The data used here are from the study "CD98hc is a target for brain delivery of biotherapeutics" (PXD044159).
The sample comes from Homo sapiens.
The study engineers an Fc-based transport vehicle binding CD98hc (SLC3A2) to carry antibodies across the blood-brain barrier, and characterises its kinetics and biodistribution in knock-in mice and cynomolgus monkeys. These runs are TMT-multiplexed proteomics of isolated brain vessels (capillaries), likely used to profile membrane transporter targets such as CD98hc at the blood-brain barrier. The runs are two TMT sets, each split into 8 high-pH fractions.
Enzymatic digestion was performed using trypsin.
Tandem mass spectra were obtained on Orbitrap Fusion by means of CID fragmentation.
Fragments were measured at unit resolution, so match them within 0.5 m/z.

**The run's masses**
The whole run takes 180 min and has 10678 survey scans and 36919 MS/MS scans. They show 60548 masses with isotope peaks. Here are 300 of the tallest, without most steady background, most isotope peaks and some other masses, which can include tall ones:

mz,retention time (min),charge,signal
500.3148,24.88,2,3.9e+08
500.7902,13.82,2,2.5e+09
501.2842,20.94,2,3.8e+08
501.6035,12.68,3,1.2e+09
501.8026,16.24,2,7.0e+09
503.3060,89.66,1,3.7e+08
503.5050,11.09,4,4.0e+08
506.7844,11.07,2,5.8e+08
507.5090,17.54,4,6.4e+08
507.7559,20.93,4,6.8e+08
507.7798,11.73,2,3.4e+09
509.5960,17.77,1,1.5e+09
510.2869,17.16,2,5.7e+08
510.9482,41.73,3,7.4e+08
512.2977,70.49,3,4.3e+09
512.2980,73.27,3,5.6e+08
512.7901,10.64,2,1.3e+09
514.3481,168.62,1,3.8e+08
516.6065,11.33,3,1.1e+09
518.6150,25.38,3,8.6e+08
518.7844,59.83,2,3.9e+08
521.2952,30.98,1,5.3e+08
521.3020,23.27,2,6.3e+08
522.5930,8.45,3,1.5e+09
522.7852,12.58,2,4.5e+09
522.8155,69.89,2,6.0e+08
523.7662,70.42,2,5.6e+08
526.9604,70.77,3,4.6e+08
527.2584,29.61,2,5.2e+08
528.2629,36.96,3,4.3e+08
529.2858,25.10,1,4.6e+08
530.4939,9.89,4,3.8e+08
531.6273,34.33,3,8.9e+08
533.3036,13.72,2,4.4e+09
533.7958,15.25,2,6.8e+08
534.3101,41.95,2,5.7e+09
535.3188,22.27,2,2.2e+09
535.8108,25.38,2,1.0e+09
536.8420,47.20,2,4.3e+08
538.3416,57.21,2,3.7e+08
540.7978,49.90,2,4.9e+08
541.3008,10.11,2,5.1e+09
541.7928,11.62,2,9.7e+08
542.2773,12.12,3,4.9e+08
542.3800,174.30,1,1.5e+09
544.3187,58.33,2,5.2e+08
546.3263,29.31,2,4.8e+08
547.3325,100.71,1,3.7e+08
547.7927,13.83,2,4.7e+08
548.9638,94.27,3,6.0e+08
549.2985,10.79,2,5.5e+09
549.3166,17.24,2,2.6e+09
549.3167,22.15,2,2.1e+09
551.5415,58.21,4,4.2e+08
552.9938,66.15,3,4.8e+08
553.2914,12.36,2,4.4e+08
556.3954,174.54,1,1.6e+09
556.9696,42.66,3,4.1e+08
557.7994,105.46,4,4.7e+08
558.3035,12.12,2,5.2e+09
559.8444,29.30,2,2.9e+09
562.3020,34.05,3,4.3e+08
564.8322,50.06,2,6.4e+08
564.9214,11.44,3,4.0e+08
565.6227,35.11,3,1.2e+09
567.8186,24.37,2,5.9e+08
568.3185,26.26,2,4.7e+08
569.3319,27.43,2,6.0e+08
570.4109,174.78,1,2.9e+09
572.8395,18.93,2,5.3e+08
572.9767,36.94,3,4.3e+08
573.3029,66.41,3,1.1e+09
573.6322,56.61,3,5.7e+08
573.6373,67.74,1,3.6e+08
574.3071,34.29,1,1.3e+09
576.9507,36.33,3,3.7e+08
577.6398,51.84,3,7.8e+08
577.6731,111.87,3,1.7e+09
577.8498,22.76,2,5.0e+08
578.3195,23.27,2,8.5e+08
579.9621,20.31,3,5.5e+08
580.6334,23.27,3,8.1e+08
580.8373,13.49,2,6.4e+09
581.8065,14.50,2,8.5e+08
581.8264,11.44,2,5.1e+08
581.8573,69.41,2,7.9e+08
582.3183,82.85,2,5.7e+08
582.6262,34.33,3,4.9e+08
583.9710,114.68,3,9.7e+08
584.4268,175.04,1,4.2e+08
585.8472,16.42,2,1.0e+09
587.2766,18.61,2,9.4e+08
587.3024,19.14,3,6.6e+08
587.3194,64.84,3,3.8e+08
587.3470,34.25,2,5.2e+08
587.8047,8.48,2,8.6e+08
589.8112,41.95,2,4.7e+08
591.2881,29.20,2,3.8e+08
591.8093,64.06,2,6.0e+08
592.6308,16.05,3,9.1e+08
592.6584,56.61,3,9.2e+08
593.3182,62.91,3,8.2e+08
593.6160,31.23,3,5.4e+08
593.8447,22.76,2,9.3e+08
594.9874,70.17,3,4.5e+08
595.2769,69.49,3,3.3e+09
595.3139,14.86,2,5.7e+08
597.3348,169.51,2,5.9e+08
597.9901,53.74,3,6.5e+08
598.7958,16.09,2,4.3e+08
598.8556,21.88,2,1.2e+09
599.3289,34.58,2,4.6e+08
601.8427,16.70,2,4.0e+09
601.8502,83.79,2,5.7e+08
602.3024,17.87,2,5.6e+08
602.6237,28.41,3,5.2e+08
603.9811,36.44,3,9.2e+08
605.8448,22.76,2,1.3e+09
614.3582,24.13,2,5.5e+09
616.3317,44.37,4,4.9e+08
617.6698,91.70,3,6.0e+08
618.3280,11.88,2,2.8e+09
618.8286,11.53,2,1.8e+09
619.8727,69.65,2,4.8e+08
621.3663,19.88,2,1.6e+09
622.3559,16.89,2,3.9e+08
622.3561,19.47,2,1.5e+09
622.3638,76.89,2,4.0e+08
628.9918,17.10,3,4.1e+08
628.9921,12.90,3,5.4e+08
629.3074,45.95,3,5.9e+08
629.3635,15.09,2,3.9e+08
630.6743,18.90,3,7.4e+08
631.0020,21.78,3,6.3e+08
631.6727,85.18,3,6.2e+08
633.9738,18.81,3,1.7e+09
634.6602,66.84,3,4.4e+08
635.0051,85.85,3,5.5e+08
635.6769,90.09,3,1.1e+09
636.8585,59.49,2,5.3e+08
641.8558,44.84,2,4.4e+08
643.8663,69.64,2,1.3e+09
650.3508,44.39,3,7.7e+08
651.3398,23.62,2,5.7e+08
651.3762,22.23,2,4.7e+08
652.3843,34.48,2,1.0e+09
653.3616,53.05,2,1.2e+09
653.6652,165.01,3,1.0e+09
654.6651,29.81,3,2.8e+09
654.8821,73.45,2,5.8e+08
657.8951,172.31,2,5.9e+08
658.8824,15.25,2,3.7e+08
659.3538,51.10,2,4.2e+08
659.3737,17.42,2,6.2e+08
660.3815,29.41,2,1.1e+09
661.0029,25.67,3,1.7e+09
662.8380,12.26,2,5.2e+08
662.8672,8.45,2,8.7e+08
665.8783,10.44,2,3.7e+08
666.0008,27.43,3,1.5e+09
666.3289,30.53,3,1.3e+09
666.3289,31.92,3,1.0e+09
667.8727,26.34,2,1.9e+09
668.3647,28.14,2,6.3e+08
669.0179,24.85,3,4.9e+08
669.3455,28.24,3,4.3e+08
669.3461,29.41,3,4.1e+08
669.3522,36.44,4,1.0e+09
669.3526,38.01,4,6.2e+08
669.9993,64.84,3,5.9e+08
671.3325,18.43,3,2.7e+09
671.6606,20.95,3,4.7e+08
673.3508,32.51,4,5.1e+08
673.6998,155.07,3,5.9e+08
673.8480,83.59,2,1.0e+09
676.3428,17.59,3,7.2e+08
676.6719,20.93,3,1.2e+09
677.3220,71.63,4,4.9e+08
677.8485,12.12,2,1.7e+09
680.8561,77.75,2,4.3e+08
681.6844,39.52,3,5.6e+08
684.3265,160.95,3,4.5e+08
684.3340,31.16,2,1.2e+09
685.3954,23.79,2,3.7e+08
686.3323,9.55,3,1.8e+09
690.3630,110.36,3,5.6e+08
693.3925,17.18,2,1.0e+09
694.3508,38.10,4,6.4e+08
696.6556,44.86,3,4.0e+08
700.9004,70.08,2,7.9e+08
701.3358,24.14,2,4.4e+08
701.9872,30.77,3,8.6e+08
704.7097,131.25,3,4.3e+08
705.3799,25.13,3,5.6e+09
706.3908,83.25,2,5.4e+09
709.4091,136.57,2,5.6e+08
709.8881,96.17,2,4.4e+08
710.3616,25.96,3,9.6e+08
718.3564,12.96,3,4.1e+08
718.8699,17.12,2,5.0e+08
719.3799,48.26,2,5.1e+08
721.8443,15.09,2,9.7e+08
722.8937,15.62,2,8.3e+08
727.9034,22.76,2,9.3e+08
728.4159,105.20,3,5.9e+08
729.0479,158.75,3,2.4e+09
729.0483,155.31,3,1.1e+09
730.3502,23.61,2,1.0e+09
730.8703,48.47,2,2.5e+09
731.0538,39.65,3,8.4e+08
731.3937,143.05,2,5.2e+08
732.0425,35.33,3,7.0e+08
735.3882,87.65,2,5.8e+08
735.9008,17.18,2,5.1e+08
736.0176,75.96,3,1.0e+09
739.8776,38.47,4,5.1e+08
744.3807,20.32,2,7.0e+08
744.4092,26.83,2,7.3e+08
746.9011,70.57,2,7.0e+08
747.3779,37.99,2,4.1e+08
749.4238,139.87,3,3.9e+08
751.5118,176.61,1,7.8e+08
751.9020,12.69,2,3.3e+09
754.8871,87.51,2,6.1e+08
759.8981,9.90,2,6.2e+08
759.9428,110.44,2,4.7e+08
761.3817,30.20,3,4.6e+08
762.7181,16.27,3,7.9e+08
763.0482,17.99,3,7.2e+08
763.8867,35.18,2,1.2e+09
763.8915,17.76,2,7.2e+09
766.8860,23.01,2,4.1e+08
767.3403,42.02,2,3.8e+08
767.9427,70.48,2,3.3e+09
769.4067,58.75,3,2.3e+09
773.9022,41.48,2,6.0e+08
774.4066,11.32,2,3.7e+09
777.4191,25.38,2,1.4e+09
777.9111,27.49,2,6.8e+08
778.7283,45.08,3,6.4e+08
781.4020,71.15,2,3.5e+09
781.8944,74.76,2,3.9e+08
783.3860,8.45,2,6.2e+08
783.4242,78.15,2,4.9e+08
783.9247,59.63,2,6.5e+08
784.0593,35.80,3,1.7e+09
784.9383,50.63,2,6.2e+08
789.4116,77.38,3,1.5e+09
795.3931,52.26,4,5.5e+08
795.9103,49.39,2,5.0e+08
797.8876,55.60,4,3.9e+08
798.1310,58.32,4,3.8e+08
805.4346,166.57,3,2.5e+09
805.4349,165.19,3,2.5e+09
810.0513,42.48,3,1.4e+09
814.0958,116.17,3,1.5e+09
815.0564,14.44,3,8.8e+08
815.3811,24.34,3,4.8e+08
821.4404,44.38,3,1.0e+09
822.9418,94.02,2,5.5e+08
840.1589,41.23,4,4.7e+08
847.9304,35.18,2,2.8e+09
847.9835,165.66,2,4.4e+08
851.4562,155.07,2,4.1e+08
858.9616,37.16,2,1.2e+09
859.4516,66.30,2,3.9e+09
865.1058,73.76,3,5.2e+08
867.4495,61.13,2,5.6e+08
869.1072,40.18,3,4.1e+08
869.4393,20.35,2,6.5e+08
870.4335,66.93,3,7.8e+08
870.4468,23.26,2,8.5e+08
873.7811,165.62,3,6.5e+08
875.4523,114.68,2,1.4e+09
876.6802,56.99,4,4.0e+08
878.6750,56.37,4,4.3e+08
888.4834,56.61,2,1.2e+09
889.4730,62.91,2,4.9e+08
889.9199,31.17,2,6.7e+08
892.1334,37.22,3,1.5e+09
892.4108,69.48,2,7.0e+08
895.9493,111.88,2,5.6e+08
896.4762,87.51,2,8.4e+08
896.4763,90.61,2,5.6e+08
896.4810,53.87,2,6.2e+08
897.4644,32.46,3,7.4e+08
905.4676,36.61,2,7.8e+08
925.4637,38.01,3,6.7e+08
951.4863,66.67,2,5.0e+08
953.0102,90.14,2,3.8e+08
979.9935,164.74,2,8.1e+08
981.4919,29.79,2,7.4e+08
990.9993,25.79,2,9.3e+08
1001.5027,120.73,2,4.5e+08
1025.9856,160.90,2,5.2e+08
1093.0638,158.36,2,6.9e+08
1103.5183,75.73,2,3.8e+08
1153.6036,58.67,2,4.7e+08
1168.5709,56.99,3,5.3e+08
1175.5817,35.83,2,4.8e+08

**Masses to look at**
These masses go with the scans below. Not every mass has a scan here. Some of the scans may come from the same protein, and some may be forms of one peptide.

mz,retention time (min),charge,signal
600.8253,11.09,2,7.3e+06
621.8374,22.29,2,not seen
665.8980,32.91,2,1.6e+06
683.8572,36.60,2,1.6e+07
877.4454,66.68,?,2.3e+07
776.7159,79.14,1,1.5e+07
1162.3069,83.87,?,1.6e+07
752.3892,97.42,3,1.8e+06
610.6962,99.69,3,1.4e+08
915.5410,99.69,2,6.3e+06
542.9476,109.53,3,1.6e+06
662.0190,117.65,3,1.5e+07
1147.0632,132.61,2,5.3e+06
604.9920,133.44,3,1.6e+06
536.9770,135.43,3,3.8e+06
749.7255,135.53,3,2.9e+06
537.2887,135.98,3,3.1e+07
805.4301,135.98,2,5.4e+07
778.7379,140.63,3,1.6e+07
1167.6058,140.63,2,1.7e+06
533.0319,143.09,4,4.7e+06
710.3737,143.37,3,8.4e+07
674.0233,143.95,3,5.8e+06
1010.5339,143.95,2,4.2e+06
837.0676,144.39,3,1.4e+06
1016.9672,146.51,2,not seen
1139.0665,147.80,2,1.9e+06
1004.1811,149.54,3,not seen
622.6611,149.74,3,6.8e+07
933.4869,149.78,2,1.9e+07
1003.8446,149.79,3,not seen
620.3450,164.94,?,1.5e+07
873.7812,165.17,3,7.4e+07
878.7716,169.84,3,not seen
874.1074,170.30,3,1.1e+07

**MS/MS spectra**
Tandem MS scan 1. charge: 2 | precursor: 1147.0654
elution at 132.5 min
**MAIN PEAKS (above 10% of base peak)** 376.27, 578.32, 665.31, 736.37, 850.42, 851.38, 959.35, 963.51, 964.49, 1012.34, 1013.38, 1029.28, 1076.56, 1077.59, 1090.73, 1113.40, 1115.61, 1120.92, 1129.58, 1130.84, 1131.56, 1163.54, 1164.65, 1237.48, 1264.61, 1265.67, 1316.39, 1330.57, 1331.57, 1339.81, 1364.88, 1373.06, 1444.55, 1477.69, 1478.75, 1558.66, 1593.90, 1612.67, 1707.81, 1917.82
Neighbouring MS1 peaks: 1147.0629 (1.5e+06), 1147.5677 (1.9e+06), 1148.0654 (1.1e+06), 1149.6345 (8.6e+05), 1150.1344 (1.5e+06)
Top candidate: NM(+15.99)DPLNDNVTSLLNASSDK(+229.16)
Estimated confidence: medium, 80%
Not ruled out: NMDP(+15.99)LNDNVTSLLNASSDK(+229.16) (very low, 15%)
Positional isomers that this scan does not fully resolve.
Interpreted peaks, taking the likeliest candidate: 376.27 is y1 | 578.32 is y3 | 665.31 is y4 | 736.37 is y5 | 850.42 is y6 | 851.38 is y6 13C | 959.35 is y16++ | 963.51 is y7 | 1012.34 is b9-NH3 | 1013.38 is b9-NH3 13C | 1029.28 is b9 | 1076.56 is y8 | 1113.40 is b10-NH3 | 1163.54 is y9 | 1164.65 is y9 13C | 1264.61 is y10 | 1265.67 is y10 13C | 1330.57 is b12 | 1477.69 is y12 | 1917.82 is b18

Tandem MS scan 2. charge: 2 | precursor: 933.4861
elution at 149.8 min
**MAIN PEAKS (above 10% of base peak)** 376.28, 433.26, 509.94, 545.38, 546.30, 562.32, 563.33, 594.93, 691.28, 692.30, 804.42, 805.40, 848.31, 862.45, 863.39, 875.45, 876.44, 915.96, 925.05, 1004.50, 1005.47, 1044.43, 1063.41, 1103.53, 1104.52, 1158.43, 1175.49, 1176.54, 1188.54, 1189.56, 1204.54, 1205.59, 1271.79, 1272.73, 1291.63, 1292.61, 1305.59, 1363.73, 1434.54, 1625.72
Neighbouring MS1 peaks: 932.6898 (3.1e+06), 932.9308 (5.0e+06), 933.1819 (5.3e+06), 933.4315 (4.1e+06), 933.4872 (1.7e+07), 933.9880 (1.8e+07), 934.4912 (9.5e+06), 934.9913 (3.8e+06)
Top candidate: LQDFASTVEALEEGK(+229.16)
Estimated confidence: high, 99%
Not ruled out: none found
Interpreted peaks: 376.28 is y1 | 433.26 is y2 | 562.32 is y3 | 563.33 is y3 13C | 691.28 is y4 | 692.30 is y4 13C | 804.42 is y5 | 805.40 is y5 13C | 862.45 is b8 | 875.45 is y6 | 1004.50 is y7 | 1044.43 is b10-H2O | 1103.53 is y8 | 1158.43 is b11-NH3 | 1175.49 is b11 | 1204.54 is y9 | 1291.63 is y10

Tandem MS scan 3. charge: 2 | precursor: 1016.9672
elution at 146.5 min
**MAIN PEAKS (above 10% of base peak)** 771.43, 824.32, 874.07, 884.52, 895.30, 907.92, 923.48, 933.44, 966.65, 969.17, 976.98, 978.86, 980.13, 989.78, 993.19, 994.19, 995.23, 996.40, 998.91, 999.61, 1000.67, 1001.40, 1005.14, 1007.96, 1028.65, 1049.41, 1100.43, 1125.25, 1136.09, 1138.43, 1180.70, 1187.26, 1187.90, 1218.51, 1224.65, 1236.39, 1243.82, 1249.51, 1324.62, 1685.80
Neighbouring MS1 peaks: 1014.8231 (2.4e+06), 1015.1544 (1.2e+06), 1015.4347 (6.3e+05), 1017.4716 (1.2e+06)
Top candidate: no reliable match

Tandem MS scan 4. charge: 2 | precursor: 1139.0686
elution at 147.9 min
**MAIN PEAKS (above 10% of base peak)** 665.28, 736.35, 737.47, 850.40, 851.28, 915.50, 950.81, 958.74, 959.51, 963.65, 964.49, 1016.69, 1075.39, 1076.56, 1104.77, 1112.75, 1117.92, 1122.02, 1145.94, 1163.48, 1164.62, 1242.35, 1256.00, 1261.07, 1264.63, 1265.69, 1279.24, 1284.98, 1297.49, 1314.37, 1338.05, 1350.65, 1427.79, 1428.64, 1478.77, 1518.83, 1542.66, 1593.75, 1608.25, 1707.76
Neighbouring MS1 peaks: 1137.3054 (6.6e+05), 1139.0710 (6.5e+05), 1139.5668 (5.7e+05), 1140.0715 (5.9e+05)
Top candidate: NMDPLNDNVTSLLNASSDK(+229.16)
Estimated confidence: high, 99%
Not ruled out: none found
Interpreted peaks: 665.28 is y4 | 736.35 is y5 | 850.40 is y6 | 851.28 is y6 13C | 959.51 is y16++ | 963.65 is y7 | 964.49 is y7 13C | 1016.69 is y17++ | 1076.56 is y8 | 1163.48 is y9 | 1264.63 is y10 | 1297.49 is b12-NH3

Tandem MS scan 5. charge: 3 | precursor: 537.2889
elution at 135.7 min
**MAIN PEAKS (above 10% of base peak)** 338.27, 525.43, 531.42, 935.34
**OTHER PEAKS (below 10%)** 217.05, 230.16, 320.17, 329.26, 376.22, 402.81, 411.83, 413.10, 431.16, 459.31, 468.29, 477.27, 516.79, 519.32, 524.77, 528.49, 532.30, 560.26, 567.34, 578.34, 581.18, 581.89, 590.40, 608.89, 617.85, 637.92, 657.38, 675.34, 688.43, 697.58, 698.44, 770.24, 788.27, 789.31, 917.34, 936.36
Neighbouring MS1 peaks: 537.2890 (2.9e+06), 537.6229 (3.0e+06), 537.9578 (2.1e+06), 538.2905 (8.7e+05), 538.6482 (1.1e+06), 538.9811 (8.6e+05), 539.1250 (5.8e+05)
Top candidate: TDTLEDLFPTTK(+229.16)
Estimated confidence: high, 98%
Not ruled out: none found
Interpreted peaks: 217.05 is b2 | 338.27 is b6++ | 376.22 is y1 | 411.83 is y5++ | 431.16 is b4 | 477.27 is y2 | 525.43 is y7++ | 531.42 is precursor-H2O+++ | 567.34 is b10++ | 578.34 is y3 | 590.40 is y8++ | 608.89 is b11-H2O++ | 617.85 is b11++ | 657.38 is y4-H2O | 688.43 is y10-H2O++ | 697.58 is y10++ | 788.27 is b7 | 789.31 is b7 13C | 917.34 is b8-H2O | 935.34 is b8 | 936.36 is b8 13C

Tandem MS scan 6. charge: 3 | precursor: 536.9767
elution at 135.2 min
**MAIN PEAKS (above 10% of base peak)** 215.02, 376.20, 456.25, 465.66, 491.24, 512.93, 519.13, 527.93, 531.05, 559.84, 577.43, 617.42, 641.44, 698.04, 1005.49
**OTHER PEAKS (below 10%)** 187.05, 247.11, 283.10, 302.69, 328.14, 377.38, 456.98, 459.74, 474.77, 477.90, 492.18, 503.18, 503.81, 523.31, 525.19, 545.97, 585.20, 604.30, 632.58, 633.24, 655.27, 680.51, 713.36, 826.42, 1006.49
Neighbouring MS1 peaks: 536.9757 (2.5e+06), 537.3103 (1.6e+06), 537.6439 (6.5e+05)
Top candidate: DVIQELHLGLDK(+229.16)
Estimated confidence: high, 99%
Not ruled out: none found
Interpreted peaks: 187.05 is a2 | 215.02 is b2 | 302.69 is y3++ | 328.14 is b3 | 376.20 is y1 | 377.38 is y1 13C | 456.25 is b4 or y6++ | 465.66 is y10+++ or b8-H2O++ | 474.77 is b8++ | 491.24 is y2 | 492.18 is y2 13C | 503.18 is b9++ | 512.93 is y7++ | 531.05 is precursor-H2O+++ | 559.84 is b10++ | 577.43 is y8++ | 585.20 is b5 | 604.30 is y3 | 617.42 is b11++ | 641.44 is y9++ | 698.04 is y10++ | 1005.49 is b9 | 1006.49 is b9 13C

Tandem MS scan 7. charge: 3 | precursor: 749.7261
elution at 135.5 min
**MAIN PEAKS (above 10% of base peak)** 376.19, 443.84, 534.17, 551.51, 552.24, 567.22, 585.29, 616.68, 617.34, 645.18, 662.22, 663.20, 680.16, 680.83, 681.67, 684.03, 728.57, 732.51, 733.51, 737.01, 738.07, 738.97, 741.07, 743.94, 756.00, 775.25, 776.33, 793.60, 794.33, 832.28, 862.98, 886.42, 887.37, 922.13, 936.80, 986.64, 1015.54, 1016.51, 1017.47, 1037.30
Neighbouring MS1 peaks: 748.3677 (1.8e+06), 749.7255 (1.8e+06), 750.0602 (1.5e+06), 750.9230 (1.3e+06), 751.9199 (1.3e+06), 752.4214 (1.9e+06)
Top candidate: (+229.16)-LSSQLQDTQELLQEETR
Estimated confidence: fairly high, 90%
Not ruled out: none found
Interpreted peaks: 443.84 is b6++ | 534.17 is y4 | 552.24 is b8++ | 645.18 is b4 or y5-NH3 | 662.22 is y5 | 680.83 is b10++ | 737.01 is b11++ | 743.94 is precursor-H2O+++ | 775.25 is y6 | 776.33 is y6 13C | 793.60 is b12++ | 886.42 is b6 | 922.13 is b14++ | 986.64 is b15++ | 1037.30 is b16++

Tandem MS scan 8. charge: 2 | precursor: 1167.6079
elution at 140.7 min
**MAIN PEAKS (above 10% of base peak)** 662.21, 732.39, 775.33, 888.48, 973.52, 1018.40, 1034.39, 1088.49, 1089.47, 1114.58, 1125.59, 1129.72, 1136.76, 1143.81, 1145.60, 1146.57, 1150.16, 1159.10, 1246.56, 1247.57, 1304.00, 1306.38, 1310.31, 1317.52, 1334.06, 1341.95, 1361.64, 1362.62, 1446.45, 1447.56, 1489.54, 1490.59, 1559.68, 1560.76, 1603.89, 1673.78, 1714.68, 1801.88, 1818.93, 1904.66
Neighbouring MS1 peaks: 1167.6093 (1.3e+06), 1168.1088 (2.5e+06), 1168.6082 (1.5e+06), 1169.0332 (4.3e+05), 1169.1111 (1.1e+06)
Compared with scan 7, this peptide measures about 87.04 Da heavier. Recurring here: scan 7's y5 and y6. Shifted by that mass: that scan's b6 to 973.52 (b7 here).
Top candidate: (+229.16)-SLSSQLQDTQELLQEETR
Estimated confidence: high, 99%
Not ruled out: none found
Interpreted peaks: 662.21 is y5 | 732.39 is b5 | 775.33 is y6 | 888.48 is y7 | 973.52 is b7 | 1088.49 is b8 | 1089.47 is b8 13C | 1145.60 is y9 | 1146.57 is y9 13C | 1246.56 is y10 | 1317.52 is b10 | 1361.64 is y11 | 1446.45 is b11 | 1447.56 is b11 13C | 1489.54 is y12 | 1559.68 is b12 | 1904.66 is y16

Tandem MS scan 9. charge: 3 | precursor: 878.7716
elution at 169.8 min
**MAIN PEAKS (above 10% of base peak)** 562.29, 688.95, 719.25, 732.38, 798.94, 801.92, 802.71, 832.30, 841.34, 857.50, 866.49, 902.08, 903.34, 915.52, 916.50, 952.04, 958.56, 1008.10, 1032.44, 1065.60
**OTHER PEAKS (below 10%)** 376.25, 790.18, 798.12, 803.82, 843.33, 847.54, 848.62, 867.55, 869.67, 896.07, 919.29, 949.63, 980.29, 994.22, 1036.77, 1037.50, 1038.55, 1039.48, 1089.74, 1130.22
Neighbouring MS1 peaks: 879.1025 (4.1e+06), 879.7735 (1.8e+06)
Top candidate: IDFEDVIAEPEGTHSFDGIWK(+229.16)
Estimated confidence: high, 99%
Not ruled out: none found
Interpreted peaks: 376.25 is y1 | 562.29 is y2 | 688.95 is y10++ | 719.25 is b6 | 732.38 is y4 | 801.92 is y12++ | 832.30 is b7 | 841.34 is y20+++ | 847.54 is y5 | 857.50 is y13-H2O++ | 866.49 is y13++ | 902.08 is y14++ | 903.34 is b8 | 949.63 is y15-H2O++ | 952.04 is b17++ | 958.56 is y15++ | 980.29 is b18++ | 1008.10 is y16++ | 1032.44 is b9 | 1036.77 is b19++ | 1065.60 is y17++ | 1130.22 is y18++ or b20++

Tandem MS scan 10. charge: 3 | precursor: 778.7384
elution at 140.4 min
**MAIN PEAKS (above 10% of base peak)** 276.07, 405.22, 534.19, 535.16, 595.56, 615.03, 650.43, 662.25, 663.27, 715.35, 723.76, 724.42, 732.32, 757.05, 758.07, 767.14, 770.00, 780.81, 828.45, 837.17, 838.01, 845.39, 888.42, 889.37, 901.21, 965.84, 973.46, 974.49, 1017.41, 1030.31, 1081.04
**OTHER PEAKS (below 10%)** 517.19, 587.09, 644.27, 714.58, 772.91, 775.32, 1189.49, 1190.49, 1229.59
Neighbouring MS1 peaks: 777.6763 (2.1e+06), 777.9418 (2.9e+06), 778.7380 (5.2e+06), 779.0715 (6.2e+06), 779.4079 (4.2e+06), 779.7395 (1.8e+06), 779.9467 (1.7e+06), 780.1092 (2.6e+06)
Same neutral mass as scan 8, at another charge and at about the same time. The peaks in common include that scan's b5, b7, y5, y6 and y7.
Top candidate: (+229.16)-SLSSQLQDTQELLQEETR
Estimated confidence: high, 99%
Not ruled out: none found
Interpreted peaks: 276.07 is y2 | 405.22 is y3 | 517.19 is b3 | 534.19 is y4 | 535.16 is y4 13C | 595.56 is b9++ | 644.27 is y5-H2O | 650.43 is b10-H2O++ | 662.25 is y5 | 663.27 is y5 13C | 715.35 is b5-NH3 | 723.76 is b11++ | 732.32 is b5 | 772.91 is precursor-H2O+++ | 775.32 is y6 | 780.81 is b12++ | 837.17 is b13++ | 845.39 is b6 | 888.42 is y7 | 901.21 is b14++ | 965.84 is b15++ | 973.46 is b7 | 974.49 is b7 13C | 1017.41 is y8 | 1030.31 is b16++ | 1081.04 is b17++ | 1189.49 is b9 | 1190.49 is b9 13C

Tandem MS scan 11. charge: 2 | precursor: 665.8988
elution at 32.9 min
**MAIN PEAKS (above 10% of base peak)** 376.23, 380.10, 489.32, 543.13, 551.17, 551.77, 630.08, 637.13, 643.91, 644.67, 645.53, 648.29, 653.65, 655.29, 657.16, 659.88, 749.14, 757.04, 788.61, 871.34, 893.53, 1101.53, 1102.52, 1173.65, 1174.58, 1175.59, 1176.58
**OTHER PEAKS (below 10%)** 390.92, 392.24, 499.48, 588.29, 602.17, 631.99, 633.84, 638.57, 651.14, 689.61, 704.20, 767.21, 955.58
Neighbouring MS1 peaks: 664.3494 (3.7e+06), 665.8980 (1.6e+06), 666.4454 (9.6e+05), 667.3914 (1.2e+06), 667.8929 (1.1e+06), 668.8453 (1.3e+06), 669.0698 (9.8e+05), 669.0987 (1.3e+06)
Top candidate: REQEVTVLK(+229.16)
Estimated confidence: high, 99%
Not ruled out: none found
Interpreted peaks: 376.23 is y1 | 489.32 is y2 | 543.13 is b4 | 588.29 is y3 | 657.16 is precursor-H2O++ | 689.61 is y4 | 788.61 is y5 | 955.58 is b8 | 1174.58 is y8

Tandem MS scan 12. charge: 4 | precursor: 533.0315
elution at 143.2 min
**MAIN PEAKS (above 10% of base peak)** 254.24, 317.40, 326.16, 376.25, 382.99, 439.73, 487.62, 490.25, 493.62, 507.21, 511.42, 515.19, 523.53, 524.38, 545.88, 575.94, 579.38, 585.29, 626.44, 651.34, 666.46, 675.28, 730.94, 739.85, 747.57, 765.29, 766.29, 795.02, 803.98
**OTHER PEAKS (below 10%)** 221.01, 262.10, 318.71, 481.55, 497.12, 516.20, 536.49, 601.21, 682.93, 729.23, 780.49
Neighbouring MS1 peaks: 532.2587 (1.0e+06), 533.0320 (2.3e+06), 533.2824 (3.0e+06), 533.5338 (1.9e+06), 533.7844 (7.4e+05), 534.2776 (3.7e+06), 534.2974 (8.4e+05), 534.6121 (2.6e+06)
Top candidate: HAQAVEELTEQLEQFK(+229.16)
Estimated confidence: high, 99%
Not ruled out: none found
Interpreted peaks: 254.24 is b5++ | 262.10 is y2++ | 318.71 is b6++ | 326.16 is y3++ | 376.25 is y1 | 439.73 is b8++ | 490.25 is b9++ | 507.21 is b5 | 511.42 is y6++ | 545.88 is b10-H2O++ | 575.94 is y7++ | 626.44 is y8++ | 651.34 is y3 | 666.46 is b12-H2O++ | 675.28 is b12++ | 682.93 is y9++ | 730.94 is b13-H2O++ | 739.85 is b13++ | 747.57 is y10++ | 765.29 is b7 | 766.29 is b7 13C | 780.49 is y4 | 795.02 is b14-H2O++ | 803.98 is b14++

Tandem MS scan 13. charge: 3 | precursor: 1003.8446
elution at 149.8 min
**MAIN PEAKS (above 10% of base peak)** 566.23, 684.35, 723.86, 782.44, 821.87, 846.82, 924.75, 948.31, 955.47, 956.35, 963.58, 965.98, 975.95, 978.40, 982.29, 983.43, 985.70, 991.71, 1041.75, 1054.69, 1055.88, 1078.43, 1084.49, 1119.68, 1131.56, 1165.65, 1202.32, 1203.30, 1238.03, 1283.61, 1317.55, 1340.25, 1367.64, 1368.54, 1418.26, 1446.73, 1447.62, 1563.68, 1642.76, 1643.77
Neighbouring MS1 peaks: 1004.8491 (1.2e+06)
Top candidate: (+229.16)-SSSALASANLADEPVPDAEPEDGLLGVR
Estimated confidence: fairly high, 90%
Not ruled out: none found
Interpreted peaks: 566.23 is b10++ | 684.35 is y13++ | 723.86 is b13++ | 782.44 is y15++ | 821.87 is b15++ | 846.82 is y16++ | 955.47 is y9 | 956.35 is y9 13C | 963.58 is b18++ | 1084.49 is y10 | 1131.56 is b10 | 1283.61 is b24++ | 1317.55 is b12 | 1340.25 is b25++ | 1367.64 is y13 | 1368.54 is y13 13C | 1418.26 is b27++ | 1446.73 is b13 | 1447.62 is b13 13C | 1563.68 is y15 | 1642.76 is b15 | 1643.77 is b15 13C

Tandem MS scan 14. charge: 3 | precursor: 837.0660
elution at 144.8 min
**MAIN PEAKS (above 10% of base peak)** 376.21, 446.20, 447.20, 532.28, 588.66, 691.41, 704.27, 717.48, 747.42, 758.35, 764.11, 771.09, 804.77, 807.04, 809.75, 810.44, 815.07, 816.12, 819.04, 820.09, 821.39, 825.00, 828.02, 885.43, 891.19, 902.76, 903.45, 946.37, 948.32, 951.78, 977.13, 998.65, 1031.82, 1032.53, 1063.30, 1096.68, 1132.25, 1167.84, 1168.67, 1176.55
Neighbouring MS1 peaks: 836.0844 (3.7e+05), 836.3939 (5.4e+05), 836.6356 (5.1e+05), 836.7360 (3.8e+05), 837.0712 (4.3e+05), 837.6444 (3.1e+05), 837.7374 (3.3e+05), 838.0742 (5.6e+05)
Top candidate: (+229.16)-M(+15.99)AQQMLDLEEQLEEEEAAR at M+1
Estimated confidence: low, 60%
Not ruled out: something unlisted (low, 40%)
Interpreted peaks: 446.20 is y4 | 704.27 is y6 or b4 | 902.76 is y15++ or b13++ | 946.37 is y8 | 948.32 is b6 | 1031.82 is b15++ | 1096.68 is b16++ | 1132.25 is b17++ | 1167.84 is b18++ | 1176.55 is b8

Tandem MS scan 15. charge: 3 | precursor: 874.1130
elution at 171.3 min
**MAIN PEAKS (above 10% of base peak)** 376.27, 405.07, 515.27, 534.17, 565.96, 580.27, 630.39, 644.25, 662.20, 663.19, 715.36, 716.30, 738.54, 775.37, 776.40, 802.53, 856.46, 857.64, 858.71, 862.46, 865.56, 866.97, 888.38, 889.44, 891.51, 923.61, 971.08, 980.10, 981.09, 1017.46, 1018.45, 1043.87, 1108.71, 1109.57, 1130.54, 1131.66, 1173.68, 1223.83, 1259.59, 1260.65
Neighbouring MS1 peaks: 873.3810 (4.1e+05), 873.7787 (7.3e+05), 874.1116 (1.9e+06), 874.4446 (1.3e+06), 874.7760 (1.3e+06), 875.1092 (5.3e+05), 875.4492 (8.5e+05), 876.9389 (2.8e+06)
Against scan 8, this peptide measures about 286.12 Da heavier. Shared peaks include scan 8's y5, y6 and y7. Shifted by that mass: scan 8's b7 to 1259.59 (b10 here).
Top candidate: (+229.16)-DVASLSSQ(+0.98)LQDTQELLQEETR
Estimated confidence: medium, 70%
Not ruled out: (+229.16)-DVASLSSQLQ(+0.98)DTQELLQEETR (very low, 25%)
Positional isomers that this scan does not fully resolve.
Interpreted peaks, taking the likeliest candidate: 405.07 is y3 | 515.27 is b3 | 534.17 is y4 | 630.39 is b10++ | 644.25 is y5-H2O | 662.20 is y5 | 663.19 is y5 13C | 715.36 is b5 | 716.30 is b5 13C | 738.54 is b12++ | 775.37 is y6 | 776.40 is y6 13C | 802.53 is b13++ or b6 | 866.97 is b14++ | 888.38 is y7 | 923.61 is b15++ | 971.08 is b16-H2O++ | 980.10 is b16++ | 1017.46 is y8 | 1043.87 is b17++ | 1108.71 is b18++ | 1131.66 is b9 | 1223.83 is b20++ | 1259.59 is b10 | 1260.65 is b10 13C

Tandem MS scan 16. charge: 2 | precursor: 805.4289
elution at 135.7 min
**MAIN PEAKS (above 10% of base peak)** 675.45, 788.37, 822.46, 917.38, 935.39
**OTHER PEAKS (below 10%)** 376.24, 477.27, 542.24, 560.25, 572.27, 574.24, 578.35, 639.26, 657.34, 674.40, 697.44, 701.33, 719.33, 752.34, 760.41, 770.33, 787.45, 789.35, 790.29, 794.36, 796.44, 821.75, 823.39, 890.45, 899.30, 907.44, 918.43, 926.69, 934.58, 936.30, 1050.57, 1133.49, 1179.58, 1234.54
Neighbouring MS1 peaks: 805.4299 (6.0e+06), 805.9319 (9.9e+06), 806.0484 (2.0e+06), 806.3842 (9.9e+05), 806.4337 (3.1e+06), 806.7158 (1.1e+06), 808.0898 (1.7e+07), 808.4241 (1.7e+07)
The same neutral mass as scan 5, at another charge and at about the same time. Recurring here: that scan's b7, b8, y1, y2 and y3.
Top candidate: TDTLEDLFPTTK(+229.16)
Estimated confidence: high, 99%
Not ruled out: none found
Interpreted peaks: 376.24 is y1 | 477.27 is y2 | 578.35 is y3 | 675.45 is y4 | 770.33 is b7-H2O | 788.37 is b7 | 789.35 is b7 13C | 796.44 is precursor-H2O++ | 822.46 is y5 | 823.39 is y5 13C | 917.38 is b8-H2O | 918.43 is b8-H2O 13C | 935.39 is b8 | 936.30 is b8 13C | 1050.57 is y7 | 1133.49 is b10 | 1179.58 is y8 | 1234.54 is b11

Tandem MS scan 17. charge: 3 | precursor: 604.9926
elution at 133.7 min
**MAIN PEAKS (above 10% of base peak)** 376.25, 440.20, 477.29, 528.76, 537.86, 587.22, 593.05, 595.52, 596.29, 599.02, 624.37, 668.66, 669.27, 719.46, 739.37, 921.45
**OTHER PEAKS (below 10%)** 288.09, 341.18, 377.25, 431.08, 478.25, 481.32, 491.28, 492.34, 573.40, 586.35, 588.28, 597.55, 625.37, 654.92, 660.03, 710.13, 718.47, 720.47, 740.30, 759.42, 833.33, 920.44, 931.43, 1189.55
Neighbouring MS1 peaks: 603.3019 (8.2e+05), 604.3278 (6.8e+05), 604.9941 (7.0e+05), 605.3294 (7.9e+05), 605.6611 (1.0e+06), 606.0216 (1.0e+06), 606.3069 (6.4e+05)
Top candidate: (+229.16)-DDISVDSLDFTK(+229.16)
Estimated confidence: high, 99%
Not ruled out: none found
Interpreted peaks: 376.25 is y1 | 377.25 is y1 13C | 477.29 is y2 | 478.25 is y2 13C | 481.32 is b7++ | 528.76 is b8-H2O++ | 537.86 is b8++ | 573.40 is b3 | 586.35 is b9-H2O++ | 595.52 is b9++ | 599.02 is precursor-H2O+++ | 624.37 is y3 | 625.37 is y3 13C | 660.03 is b10-H2O++ | 668.66 is b10++ | 719.46 is b11++ | 739.37 is y4 | 740.30 is y4 13C | 759.42 is b5 | 921.45 is y6-H2O | 1189.55 is b9

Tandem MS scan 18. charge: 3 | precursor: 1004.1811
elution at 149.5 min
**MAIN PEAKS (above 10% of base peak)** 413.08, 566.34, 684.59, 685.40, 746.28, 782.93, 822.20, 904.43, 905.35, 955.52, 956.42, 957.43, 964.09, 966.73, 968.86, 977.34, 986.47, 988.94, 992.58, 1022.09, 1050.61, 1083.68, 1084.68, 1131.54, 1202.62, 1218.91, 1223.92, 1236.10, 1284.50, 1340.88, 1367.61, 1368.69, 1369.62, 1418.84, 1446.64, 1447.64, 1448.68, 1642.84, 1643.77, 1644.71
Top candidate: (+229.16)-SSSALASANLADEPVPDAEPEDGLLGVR at M+1
Estimated confidence: low, 45%
Not ruled out: something unlisted (low, 55%)
Interpreted peaks: 566.34 is b10++ | 684.59 is y13++ | 746.28 is b6 | 822.20 is b15++ | 904.43 is b8 or y17++ | 955.52 is y9 | 1084.68 is y10 | 1131.54 is b10 | 1202.62 is b11 | 1367.61 is y13 | 1368.69 is b26++ | 1446.64 is b13 | 1642.84 is b15

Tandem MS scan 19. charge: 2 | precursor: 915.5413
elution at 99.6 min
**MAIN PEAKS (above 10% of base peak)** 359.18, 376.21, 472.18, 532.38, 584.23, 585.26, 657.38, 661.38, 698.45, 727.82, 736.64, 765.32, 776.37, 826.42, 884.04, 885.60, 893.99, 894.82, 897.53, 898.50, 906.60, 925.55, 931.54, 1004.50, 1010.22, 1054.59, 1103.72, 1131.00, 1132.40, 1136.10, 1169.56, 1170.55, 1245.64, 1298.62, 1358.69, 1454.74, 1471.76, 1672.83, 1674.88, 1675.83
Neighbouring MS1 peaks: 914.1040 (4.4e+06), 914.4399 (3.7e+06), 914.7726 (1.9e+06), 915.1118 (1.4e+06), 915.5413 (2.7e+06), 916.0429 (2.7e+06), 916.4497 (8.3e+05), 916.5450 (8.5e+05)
Top candidate: (+229.16)-EILLQVEDERK(+229.16)
Estimated confidence: high, 99%
Not ruled out: none found
Interpreted peaks: 359.18 is b1 | 376.21 is y1 | 472.18 is b2 | 532.38 is y2 | 585.26 is b3 | 661.38 is y3 | 698.45 is b4 | 736.64 is y10++ | 776.37 is y4 | 826.42 is b5 | 897.53 is a6 | 906.60 is precursor-H2O++ | 925.55 is b6 | 1004.50 is y6 | 1054.59 is b7 | 1132.40 is y7 | 1169.56 is b8 | 1170.55 is b8 13C | 1245.64 is y8 | 1298.62 is b9 | 1358.69 is y9 | 1454.74 is b10 | 1471.76 is y10

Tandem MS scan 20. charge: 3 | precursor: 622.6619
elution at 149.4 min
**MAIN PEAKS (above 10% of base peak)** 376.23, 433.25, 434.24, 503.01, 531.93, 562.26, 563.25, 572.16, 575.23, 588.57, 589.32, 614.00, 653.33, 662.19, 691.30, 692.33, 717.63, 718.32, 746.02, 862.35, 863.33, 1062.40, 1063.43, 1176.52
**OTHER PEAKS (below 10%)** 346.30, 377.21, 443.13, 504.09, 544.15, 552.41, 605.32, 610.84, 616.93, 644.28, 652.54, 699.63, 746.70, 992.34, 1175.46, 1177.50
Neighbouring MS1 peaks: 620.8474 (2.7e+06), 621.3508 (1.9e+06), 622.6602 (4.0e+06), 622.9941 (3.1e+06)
Same neutral mass as scan 2, in a different charge state and at about the same time. Recurring here: that scan's b8, b11, y1, y2, y3 and y4.
Top candidate: LQDFASTVEALEEGK(+229.16)
Estimated confidence: high, 99%
Not ruled out: none found
Interpreted peaks: 346.30 is y4++ | 376.23 is y1 | 377.21 is y1 13C | 433.25 is y2 | 434.24 is y2 13C | 503.01 is y7++ | 531.93 is b10++ | 552.41 is y8++ | 562.26 is y3 | 563.25 is y3 13C | 575.23 is b5 | 588.57 is b11++ | 616.93 is precursor-H2O+++ | 662.19 is b6 | 691.30 is y4 | 692.33 is y4 13C | 717.63 is b13++ | 746.02 is b14++ | 862.35 is b8 | 1062.40 is b10 | 1175.46 is b11

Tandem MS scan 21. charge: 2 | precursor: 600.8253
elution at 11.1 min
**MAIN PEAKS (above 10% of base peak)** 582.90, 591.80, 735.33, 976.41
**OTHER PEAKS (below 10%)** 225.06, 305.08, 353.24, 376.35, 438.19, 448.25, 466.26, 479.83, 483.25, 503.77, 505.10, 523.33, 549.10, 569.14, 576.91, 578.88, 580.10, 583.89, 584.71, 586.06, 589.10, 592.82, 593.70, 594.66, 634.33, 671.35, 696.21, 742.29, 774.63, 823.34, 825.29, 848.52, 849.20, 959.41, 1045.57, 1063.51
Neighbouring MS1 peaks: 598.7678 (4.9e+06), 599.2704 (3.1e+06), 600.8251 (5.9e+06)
Top candidate: HSQLTEEK(+229.16)
Estimated confidence: high, 99%
Not ruled out: none found
Interpreted peaks: 225.06 is b2 | 376.35 is y1 | 438.19 is a4 | 448.25 is b4-H2O | 466.26 is b4 | 505.10 is y2 | 549.10 is b5-H2O | 591.80 is precursor-H2O++ | 634.33 is y3 | 696.21 is b6 | 735.33 is y4 | 825.29 is b7 | 848.52 is y5 | 959.41 is y6-NH3 | 976.41 is y6 | 1045.57 is y7-H2O | 1063.51 is y7

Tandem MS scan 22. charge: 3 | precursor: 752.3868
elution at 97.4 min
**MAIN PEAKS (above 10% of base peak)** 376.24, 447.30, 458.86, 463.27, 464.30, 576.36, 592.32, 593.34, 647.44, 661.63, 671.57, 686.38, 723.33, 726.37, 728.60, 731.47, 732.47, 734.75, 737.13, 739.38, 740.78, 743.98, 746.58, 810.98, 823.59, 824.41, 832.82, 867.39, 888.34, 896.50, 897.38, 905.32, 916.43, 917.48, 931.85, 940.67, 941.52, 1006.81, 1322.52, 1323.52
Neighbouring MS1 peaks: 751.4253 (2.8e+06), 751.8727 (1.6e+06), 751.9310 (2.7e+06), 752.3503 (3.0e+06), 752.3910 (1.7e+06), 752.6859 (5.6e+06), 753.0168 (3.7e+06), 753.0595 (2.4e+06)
Top candidate: QDPFQESGLHLSPTAAEAK(+229.16)
Estimated confidence: fairly high, 85%
Not ruled out: something unlisted (very low, 15%)
Interpreted peaks: 376.24 is y1 | 447.30 is y2 | 458.86 is y7++ | 576.36 is y3 | 647.44 is y4 | 671.57 is y17+++ | 746.58 is precursor-H2O+++ | 905.32 is b17++ | 916.43 is y7 | 940.67 is b18++ | 1006.81 is y17++

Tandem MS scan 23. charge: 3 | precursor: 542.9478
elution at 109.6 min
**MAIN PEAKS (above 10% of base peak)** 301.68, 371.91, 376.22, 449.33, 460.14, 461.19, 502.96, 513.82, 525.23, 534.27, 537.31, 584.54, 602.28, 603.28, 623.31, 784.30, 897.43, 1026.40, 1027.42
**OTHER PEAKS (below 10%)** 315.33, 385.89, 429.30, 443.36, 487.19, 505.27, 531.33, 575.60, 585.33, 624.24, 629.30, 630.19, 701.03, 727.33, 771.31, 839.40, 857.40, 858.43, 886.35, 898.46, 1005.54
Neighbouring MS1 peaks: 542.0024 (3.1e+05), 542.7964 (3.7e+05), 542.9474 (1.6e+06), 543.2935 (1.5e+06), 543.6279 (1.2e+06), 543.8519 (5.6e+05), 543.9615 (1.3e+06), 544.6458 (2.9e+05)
Top candidate: (+229.16)-AQEALDFYGEVR
Estimated confidence: high, 99%
Not ruled out: none found
Interpreted peaks: 371.91 is b5++ | 385.89 is y6++ | 460.14 is y4 | 502.96 is b7++ | 537.31 is precursor-H2O+++ | 584.54 is b8++ | 623.31 is y5 | 629.30 is b4 | 630.19 is b4 13C | 839.40 is b6-H2O | 857.40 is b6

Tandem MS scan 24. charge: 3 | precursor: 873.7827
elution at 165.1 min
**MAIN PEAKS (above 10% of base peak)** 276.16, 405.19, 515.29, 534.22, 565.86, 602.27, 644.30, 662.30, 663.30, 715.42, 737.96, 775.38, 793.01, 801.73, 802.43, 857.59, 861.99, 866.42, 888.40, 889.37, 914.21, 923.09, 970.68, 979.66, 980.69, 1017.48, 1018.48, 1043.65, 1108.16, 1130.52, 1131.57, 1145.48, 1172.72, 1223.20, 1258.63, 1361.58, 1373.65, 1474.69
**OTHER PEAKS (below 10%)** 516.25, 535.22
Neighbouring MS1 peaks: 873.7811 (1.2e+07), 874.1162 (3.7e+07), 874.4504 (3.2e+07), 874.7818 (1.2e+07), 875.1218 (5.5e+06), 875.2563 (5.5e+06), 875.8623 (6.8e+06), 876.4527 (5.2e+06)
Against scan 8, the neutral mass is about 285.13 Da heavier. The peaks in common include that scan's y5, y6, y7, y9 and y11. Moved by the same mass: scan 8's b7 to 1258.63 (b10 here), b8 to 1373.65 (b11 here).
Top candidate: (+229.16)-DVASLSSQLQDTQELLQEETR
Estimated confidence: high, 99%
Not ruled out: none found
Interpreted peaks: 276.16 is y2 | 405.19 is y3 | 515.29 is b3 | 534.22 is y4 | 535.22 is y4 13C | 565.86 is b9++ | 602.27 is b4 | 644.30 is y5-H2O | 662.30 is y5 | 663.30 is y5 13C | 715.42 is b5 | 737.96 is b12++ | 775.38 is y6 | 793.01 is b13-H2O++ or y13-H2O++ | 801.73 is y13++ or b13++ | 802.43 is b6 | 857.59 is b14-H2O++ or y14-NH3++ | 866.42 is b14++ or y14++ | 888.40 is y7 | 914.21 is b15-H2O++ | 923.09 is b15++ | 970.68 is b16-H2O++ | 979.66 is b16++ | 1017.48 is y8 or b8 | 1043.65 is b17++ | 1108.16 is b18++ | 1130.52 is b9 | 1131.57 is b9 13C | 1145.48 is y9 | 1172.72 is b19++ | 1223.20 is b20++ | 1258.63 is b10 | 1361.58 is y11 | 1373.65 is b11 | 1474.69 is b12

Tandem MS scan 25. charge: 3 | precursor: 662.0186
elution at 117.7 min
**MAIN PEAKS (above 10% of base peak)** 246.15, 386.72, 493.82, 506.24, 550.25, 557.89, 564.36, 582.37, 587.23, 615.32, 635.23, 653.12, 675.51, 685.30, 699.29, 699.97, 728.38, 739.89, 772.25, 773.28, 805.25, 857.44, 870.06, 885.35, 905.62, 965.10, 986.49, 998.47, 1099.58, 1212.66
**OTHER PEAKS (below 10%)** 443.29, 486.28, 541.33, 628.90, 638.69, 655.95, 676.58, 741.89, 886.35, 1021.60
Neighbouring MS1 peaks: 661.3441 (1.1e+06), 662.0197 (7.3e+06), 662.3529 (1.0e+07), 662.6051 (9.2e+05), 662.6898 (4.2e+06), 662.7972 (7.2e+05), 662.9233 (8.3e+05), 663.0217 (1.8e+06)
Top candidate: K(+229.16)QELEEILHEMEAR
Estimated confidence: medium, 65%
Not ruled out: (+229.16)-KQELEEILHEMEAR (very low, 35%)
Positional isomers that this scan does not fully resolve.
Interpreted peaks, taking the likeliest candidate: 246.15 is y2 | 386.72 is y6++ | 443.29 is y7++ | 486.28 is b2 | 493.82 is b6++ or b10+++ | 506.24 is y4 | 541.33 is b7-H2O++ | 550.25 is b7++ | 564.36 is y9++ | 615.32 is b3 | 628.90 is y10++ | 635.23 is y5 | 655.95 is precursor-H2O+++ | 675.51 is b9++ | 685.30 is y11++ | 728.38 is b4 | 739.89 is b10++ | 772.25 is y6 | 773.28 is y6 13C | 857.44 is b5 | 870.06 is b12++ | 885.35 is y7 | 886.35 is y7 13C | 905.62 is b13++ | 986.49 is b6 | 998.47 is y8 | 1099.58 is b7 | 1212.66 is b8

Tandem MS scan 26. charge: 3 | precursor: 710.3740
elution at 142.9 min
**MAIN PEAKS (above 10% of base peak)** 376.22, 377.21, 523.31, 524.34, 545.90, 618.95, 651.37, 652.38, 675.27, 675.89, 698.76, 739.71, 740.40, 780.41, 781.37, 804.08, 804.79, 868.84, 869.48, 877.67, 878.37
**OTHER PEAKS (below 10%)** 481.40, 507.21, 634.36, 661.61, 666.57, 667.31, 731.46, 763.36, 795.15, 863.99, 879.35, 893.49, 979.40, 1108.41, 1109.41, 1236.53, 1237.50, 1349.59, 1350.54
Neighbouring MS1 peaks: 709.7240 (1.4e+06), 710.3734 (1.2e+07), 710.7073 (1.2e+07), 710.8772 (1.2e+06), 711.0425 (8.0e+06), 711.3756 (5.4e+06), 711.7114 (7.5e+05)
Same neutral mass as scan 12, at another charge and at about the same time. Recurring here: scan 12's b5, b12++, b13++, b14++, y1, y3 and y4.
Top candidate: HAQAVEELTEQLEQFK(+229.16)
Estimated confidence: high, 99%
Not ruled out: none found
Interpreted peaks: 376.22 is y1 | 377.21 is y1 13C | 481.40 is b9-H2O++ | 507.21 is b5 | 523.31 is y2 | 524.34 is y2 13C | 545.90 is b10-H2O++ | 618.95 is b11++ | 634.36 is y3-NH3 | 651.37 is y3 | 652.38 is y3 13C | 675.27 is b12++ | 739.71 is b13++ | 763.36 is y4-NH3 | 780.41 is y4 | 781.37 is y4 13C | 804.08 is b14++ | 868.84 is b15-NH3++ or b15-H2O++ | 877.67 is b15++ | 878.37 is b8 | 879.35 is b8 13C | 893.49 is y5 | 979.40 is b9 | 1108.41 is b10 | 1236.53 is b11 | 1349.59 is b12

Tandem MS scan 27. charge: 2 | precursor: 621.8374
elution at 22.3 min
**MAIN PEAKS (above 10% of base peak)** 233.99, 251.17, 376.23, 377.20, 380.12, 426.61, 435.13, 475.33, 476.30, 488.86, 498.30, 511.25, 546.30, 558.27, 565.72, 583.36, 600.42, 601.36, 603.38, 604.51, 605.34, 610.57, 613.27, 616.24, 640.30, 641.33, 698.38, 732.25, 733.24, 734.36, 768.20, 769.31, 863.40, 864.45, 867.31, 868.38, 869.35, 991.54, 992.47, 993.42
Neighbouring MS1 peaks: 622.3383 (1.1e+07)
Top candidate: LHEMEGAVK(+229.16)
Estimated confidence: high, 99%
Not ruled out: none found
Interpreted peaks: 251.17 is b2 | 376.23 is y1 | 377.20 is y1 13C | 380.12 is b3 | 475.33 is y2 | 511.25 is b4 | 546.30 is y3 | 565.72 is y8++ | 603.38 is y4 | 613.27 is precursor-H2O++ | 640.30 is b5 | 768.20 is b7 | 863.40 is y6 | 867.31 is b8 | 992.47 is y7

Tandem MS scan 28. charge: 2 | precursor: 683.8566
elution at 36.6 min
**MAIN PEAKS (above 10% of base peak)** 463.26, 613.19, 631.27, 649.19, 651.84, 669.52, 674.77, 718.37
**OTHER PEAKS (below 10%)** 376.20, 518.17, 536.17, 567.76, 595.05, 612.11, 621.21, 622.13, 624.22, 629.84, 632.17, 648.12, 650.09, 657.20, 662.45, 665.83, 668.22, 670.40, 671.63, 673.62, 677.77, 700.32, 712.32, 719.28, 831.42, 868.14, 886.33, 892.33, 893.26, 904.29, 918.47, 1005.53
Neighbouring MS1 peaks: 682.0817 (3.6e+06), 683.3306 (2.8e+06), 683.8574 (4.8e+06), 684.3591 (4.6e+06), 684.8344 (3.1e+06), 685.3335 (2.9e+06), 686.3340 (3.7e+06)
Top candidate: MTESSLPSASK(+229.16)
Estimated confidence: high, 99%
Not ruled out: none found
Interpreted peaks: 376.20 is y1 | 463.26 is y2 | 518.17 is b5-H2O | 536.17 is b5 | 567.76 is y9++ | 631.27 is b6-H2O | 632.17 is b6-H2O 13C | 649.19 is b6 | 650.09 is b6 13C | 674.77 is precursor-H2O++ | 700.32 is y5-H2O | 718.37 is y5 | 719.28 is y5 13C | 831.42 is y6 | 886.33 is b9-H2O | 904.29 is b9 | 918.47 is y7 | 1005.53 is y8

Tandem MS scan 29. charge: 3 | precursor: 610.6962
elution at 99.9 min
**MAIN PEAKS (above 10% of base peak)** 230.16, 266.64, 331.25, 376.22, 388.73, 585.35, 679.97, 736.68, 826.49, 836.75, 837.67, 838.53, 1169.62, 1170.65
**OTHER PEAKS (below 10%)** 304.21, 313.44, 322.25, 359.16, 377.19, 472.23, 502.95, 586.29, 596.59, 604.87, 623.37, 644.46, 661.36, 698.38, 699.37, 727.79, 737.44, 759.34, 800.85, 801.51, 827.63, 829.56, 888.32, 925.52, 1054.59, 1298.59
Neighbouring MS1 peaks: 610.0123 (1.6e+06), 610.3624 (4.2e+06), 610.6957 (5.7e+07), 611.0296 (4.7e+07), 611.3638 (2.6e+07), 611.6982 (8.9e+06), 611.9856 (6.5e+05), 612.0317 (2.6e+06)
The same neutral mass as scan 19, at another charge and at about the same time. The peaks in common include that scan's b5, b6, b7, b8, b9, y1, y3 and y10++.
Top candidate: (+229.16)-EILLQVEDERK(+229.16)
Estimated confidence: high, 99%
Not ruled out: none found
Interpreted peaks: 266.64 is y2++ | 331.25 is a1 or y3++ | 376.22 is y1 | 377.19 is y1 13C | 388.73 is y4++ | 472.23 is b2 | 502.95 is y6++ | 585.35 is b3 | 586.29 is b3 13C | 604.87 is precursor-H2O+++ | 623.37 is y8++ | 661.36 is y3 | 679.97 is y9++ | 698.38 is b4 | 699.37 is b4 13C | 736.68 is y10++ | 759.34 is y4-NH3 | 826.49 is b5 | 827.63 is b5 13C | 925.52 is b6 | 1054.59 is b7 | 1169.62 is b8 | 1170.65 is b8 13C | 1298.59 is b9

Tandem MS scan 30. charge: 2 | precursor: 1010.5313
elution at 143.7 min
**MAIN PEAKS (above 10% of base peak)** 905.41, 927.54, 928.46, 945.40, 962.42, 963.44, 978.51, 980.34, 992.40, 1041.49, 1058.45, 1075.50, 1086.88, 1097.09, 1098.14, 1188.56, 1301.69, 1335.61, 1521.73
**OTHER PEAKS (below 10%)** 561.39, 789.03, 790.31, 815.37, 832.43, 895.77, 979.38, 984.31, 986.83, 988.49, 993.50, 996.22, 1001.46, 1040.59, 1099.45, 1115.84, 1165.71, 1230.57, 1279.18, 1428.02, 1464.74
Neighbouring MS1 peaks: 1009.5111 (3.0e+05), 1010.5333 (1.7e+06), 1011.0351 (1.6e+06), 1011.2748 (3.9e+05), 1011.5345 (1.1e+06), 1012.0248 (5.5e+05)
Top candidate: NDLGVGYLLIGDNDNAK(+229.16)
Estimated confidence: high, 99%
Not ruled out: none found
Interpreted peaks: 561.39 is y3 | 790.31 is y5 | 815.37 is b8-NH3 | 832.43 is b8 | 905.41 is y6 | 927.54 is b9-H2O | 945.40 is b9 | 962.42 is y7 | 963.44 is y7 13C | 1001.46 is precursor-H2O++ | 1040.59 is b10-H2O | 1041.49 is b10-NH3 | 1058.45 is b10 | 1075.50 is y8 | 1188.56 is y9 | 1230.57 is b12 | 1301.69 is y10 | 1464.74 is y11 | 1521.73 is y12

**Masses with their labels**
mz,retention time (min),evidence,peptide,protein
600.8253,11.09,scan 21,HSQLTEEK(+229.16),MYH11
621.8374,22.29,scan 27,LHEMEGAVK(+229.16),MYH11
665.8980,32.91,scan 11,REQEVTVLK(+229.16),MYH11
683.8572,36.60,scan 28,MTESSLPSASK(+229.16),MYH11
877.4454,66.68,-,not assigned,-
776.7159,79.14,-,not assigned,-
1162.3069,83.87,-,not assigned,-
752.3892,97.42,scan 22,QDPFQESGLHLSPTAAEAK(+229.16),NHERF2
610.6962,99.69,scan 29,(+229.16)-EILLQVEDERK(+229.16),MYH11
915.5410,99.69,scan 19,(+229.16)-EILLQVEDERK(+229.16),MYH11
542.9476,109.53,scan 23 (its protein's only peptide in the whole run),(+229.16)-AQEALDFYGEVR,PTEN (rests on one peptide)
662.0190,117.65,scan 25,K(+229.16)QELEEILHEMEAR (site uncertain),MYH11
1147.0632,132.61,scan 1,NM(+15.99)DPLNDNVTSLLNASSDK(+229.16) (site uncertain),MYH11
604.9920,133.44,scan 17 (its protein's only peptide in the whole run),(+229.16)-DDISVDSLDFTK(+229.16),PPP2R2C (rests on one peptide)
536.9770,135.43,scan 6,DVIQELHLGLDK(+229.16),SH3BP4
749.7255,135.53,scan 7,(+229.16)-LSSQLQDTQELLQEETR,MYH11
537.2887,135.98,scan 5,TDTLEDLFPTTK(+229.16),XRCC5
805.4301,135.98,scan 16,TDTLEDLFPTTK(+229.16),XRCC5
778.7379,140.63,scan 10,(+229.16)-SLSSQLQDTQELLQEETR,MYH11
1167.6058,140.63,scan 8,(+229.16)-SLSSQLQDTQELLQEETR,MYH11
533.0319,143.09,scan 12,HAQAVEELTEQLEQFK(+229.16),MYH11
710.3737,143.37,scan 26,HAQAVEELTEQLEQFK(+229.16),MYH11
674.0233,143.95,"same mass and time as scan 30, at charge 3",NDLGVGYLLIGDNDNAK(+229.16),ASPH
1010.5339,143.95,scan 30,NDLGVGYLLIGDNDNAK(+229.16),ASPH
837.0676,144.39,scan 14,(+229.16)-M(+15.99)AQQMLDLEEQLEEEEAAR at M+1 (uncertain),"MYH11, if the peptide is right"
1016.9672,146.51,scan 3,not assigned,-
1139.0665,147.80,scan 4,NMDPLNDNVTSLLNASSDK(+229.16),MYH11
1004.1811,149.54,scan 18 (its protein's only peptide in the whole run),(+229.16)-SSSALASANLADEPVPDAEPEDGLLGVR at M+1 (only a guess),"CASKIN1, if the peptide is right (rests on one peptide)"
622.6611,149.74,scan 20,LQDFASTVEALEEGK(+229.16),MYH11
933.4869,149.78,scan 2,LQDFASTVEALEEGK(+229.16),MYH11
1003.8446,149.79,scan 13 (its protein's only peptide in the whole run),(+229.16)-SSSALASANLADEPVPDAEPEDGLLGVR,CASKIN1 (rests on one peptide)
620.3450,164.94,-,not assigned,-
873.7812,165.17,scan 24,(+229.16)-DVASLSSQLQDTQELLQEETR,MYH11
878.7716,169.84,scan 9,IDFEDVIAEPEGTHSFDGIWK(+229.16),CAV1
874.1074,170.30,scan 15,(+229.16)-DVASLSSQ(+0.98)LQDTQELLQEETR (site uncertain),MYH11

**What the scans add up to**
- Scans 1, 2, 4, 7, 8, 10, 11, 12, 15, 19, 20, 21, 24, 25, 26, 27, 28 and 29: 12 peptides of Myosin-11 (MYH11, P35749). These scans cover residues 595-613, 634-644, 882-889, 917-930, 1172-1180, 1201-1216, 1309-1329, 1380-1394, 1801-1809 and 1853-1863 of its 1972 residues. Scan 14 may belong here too.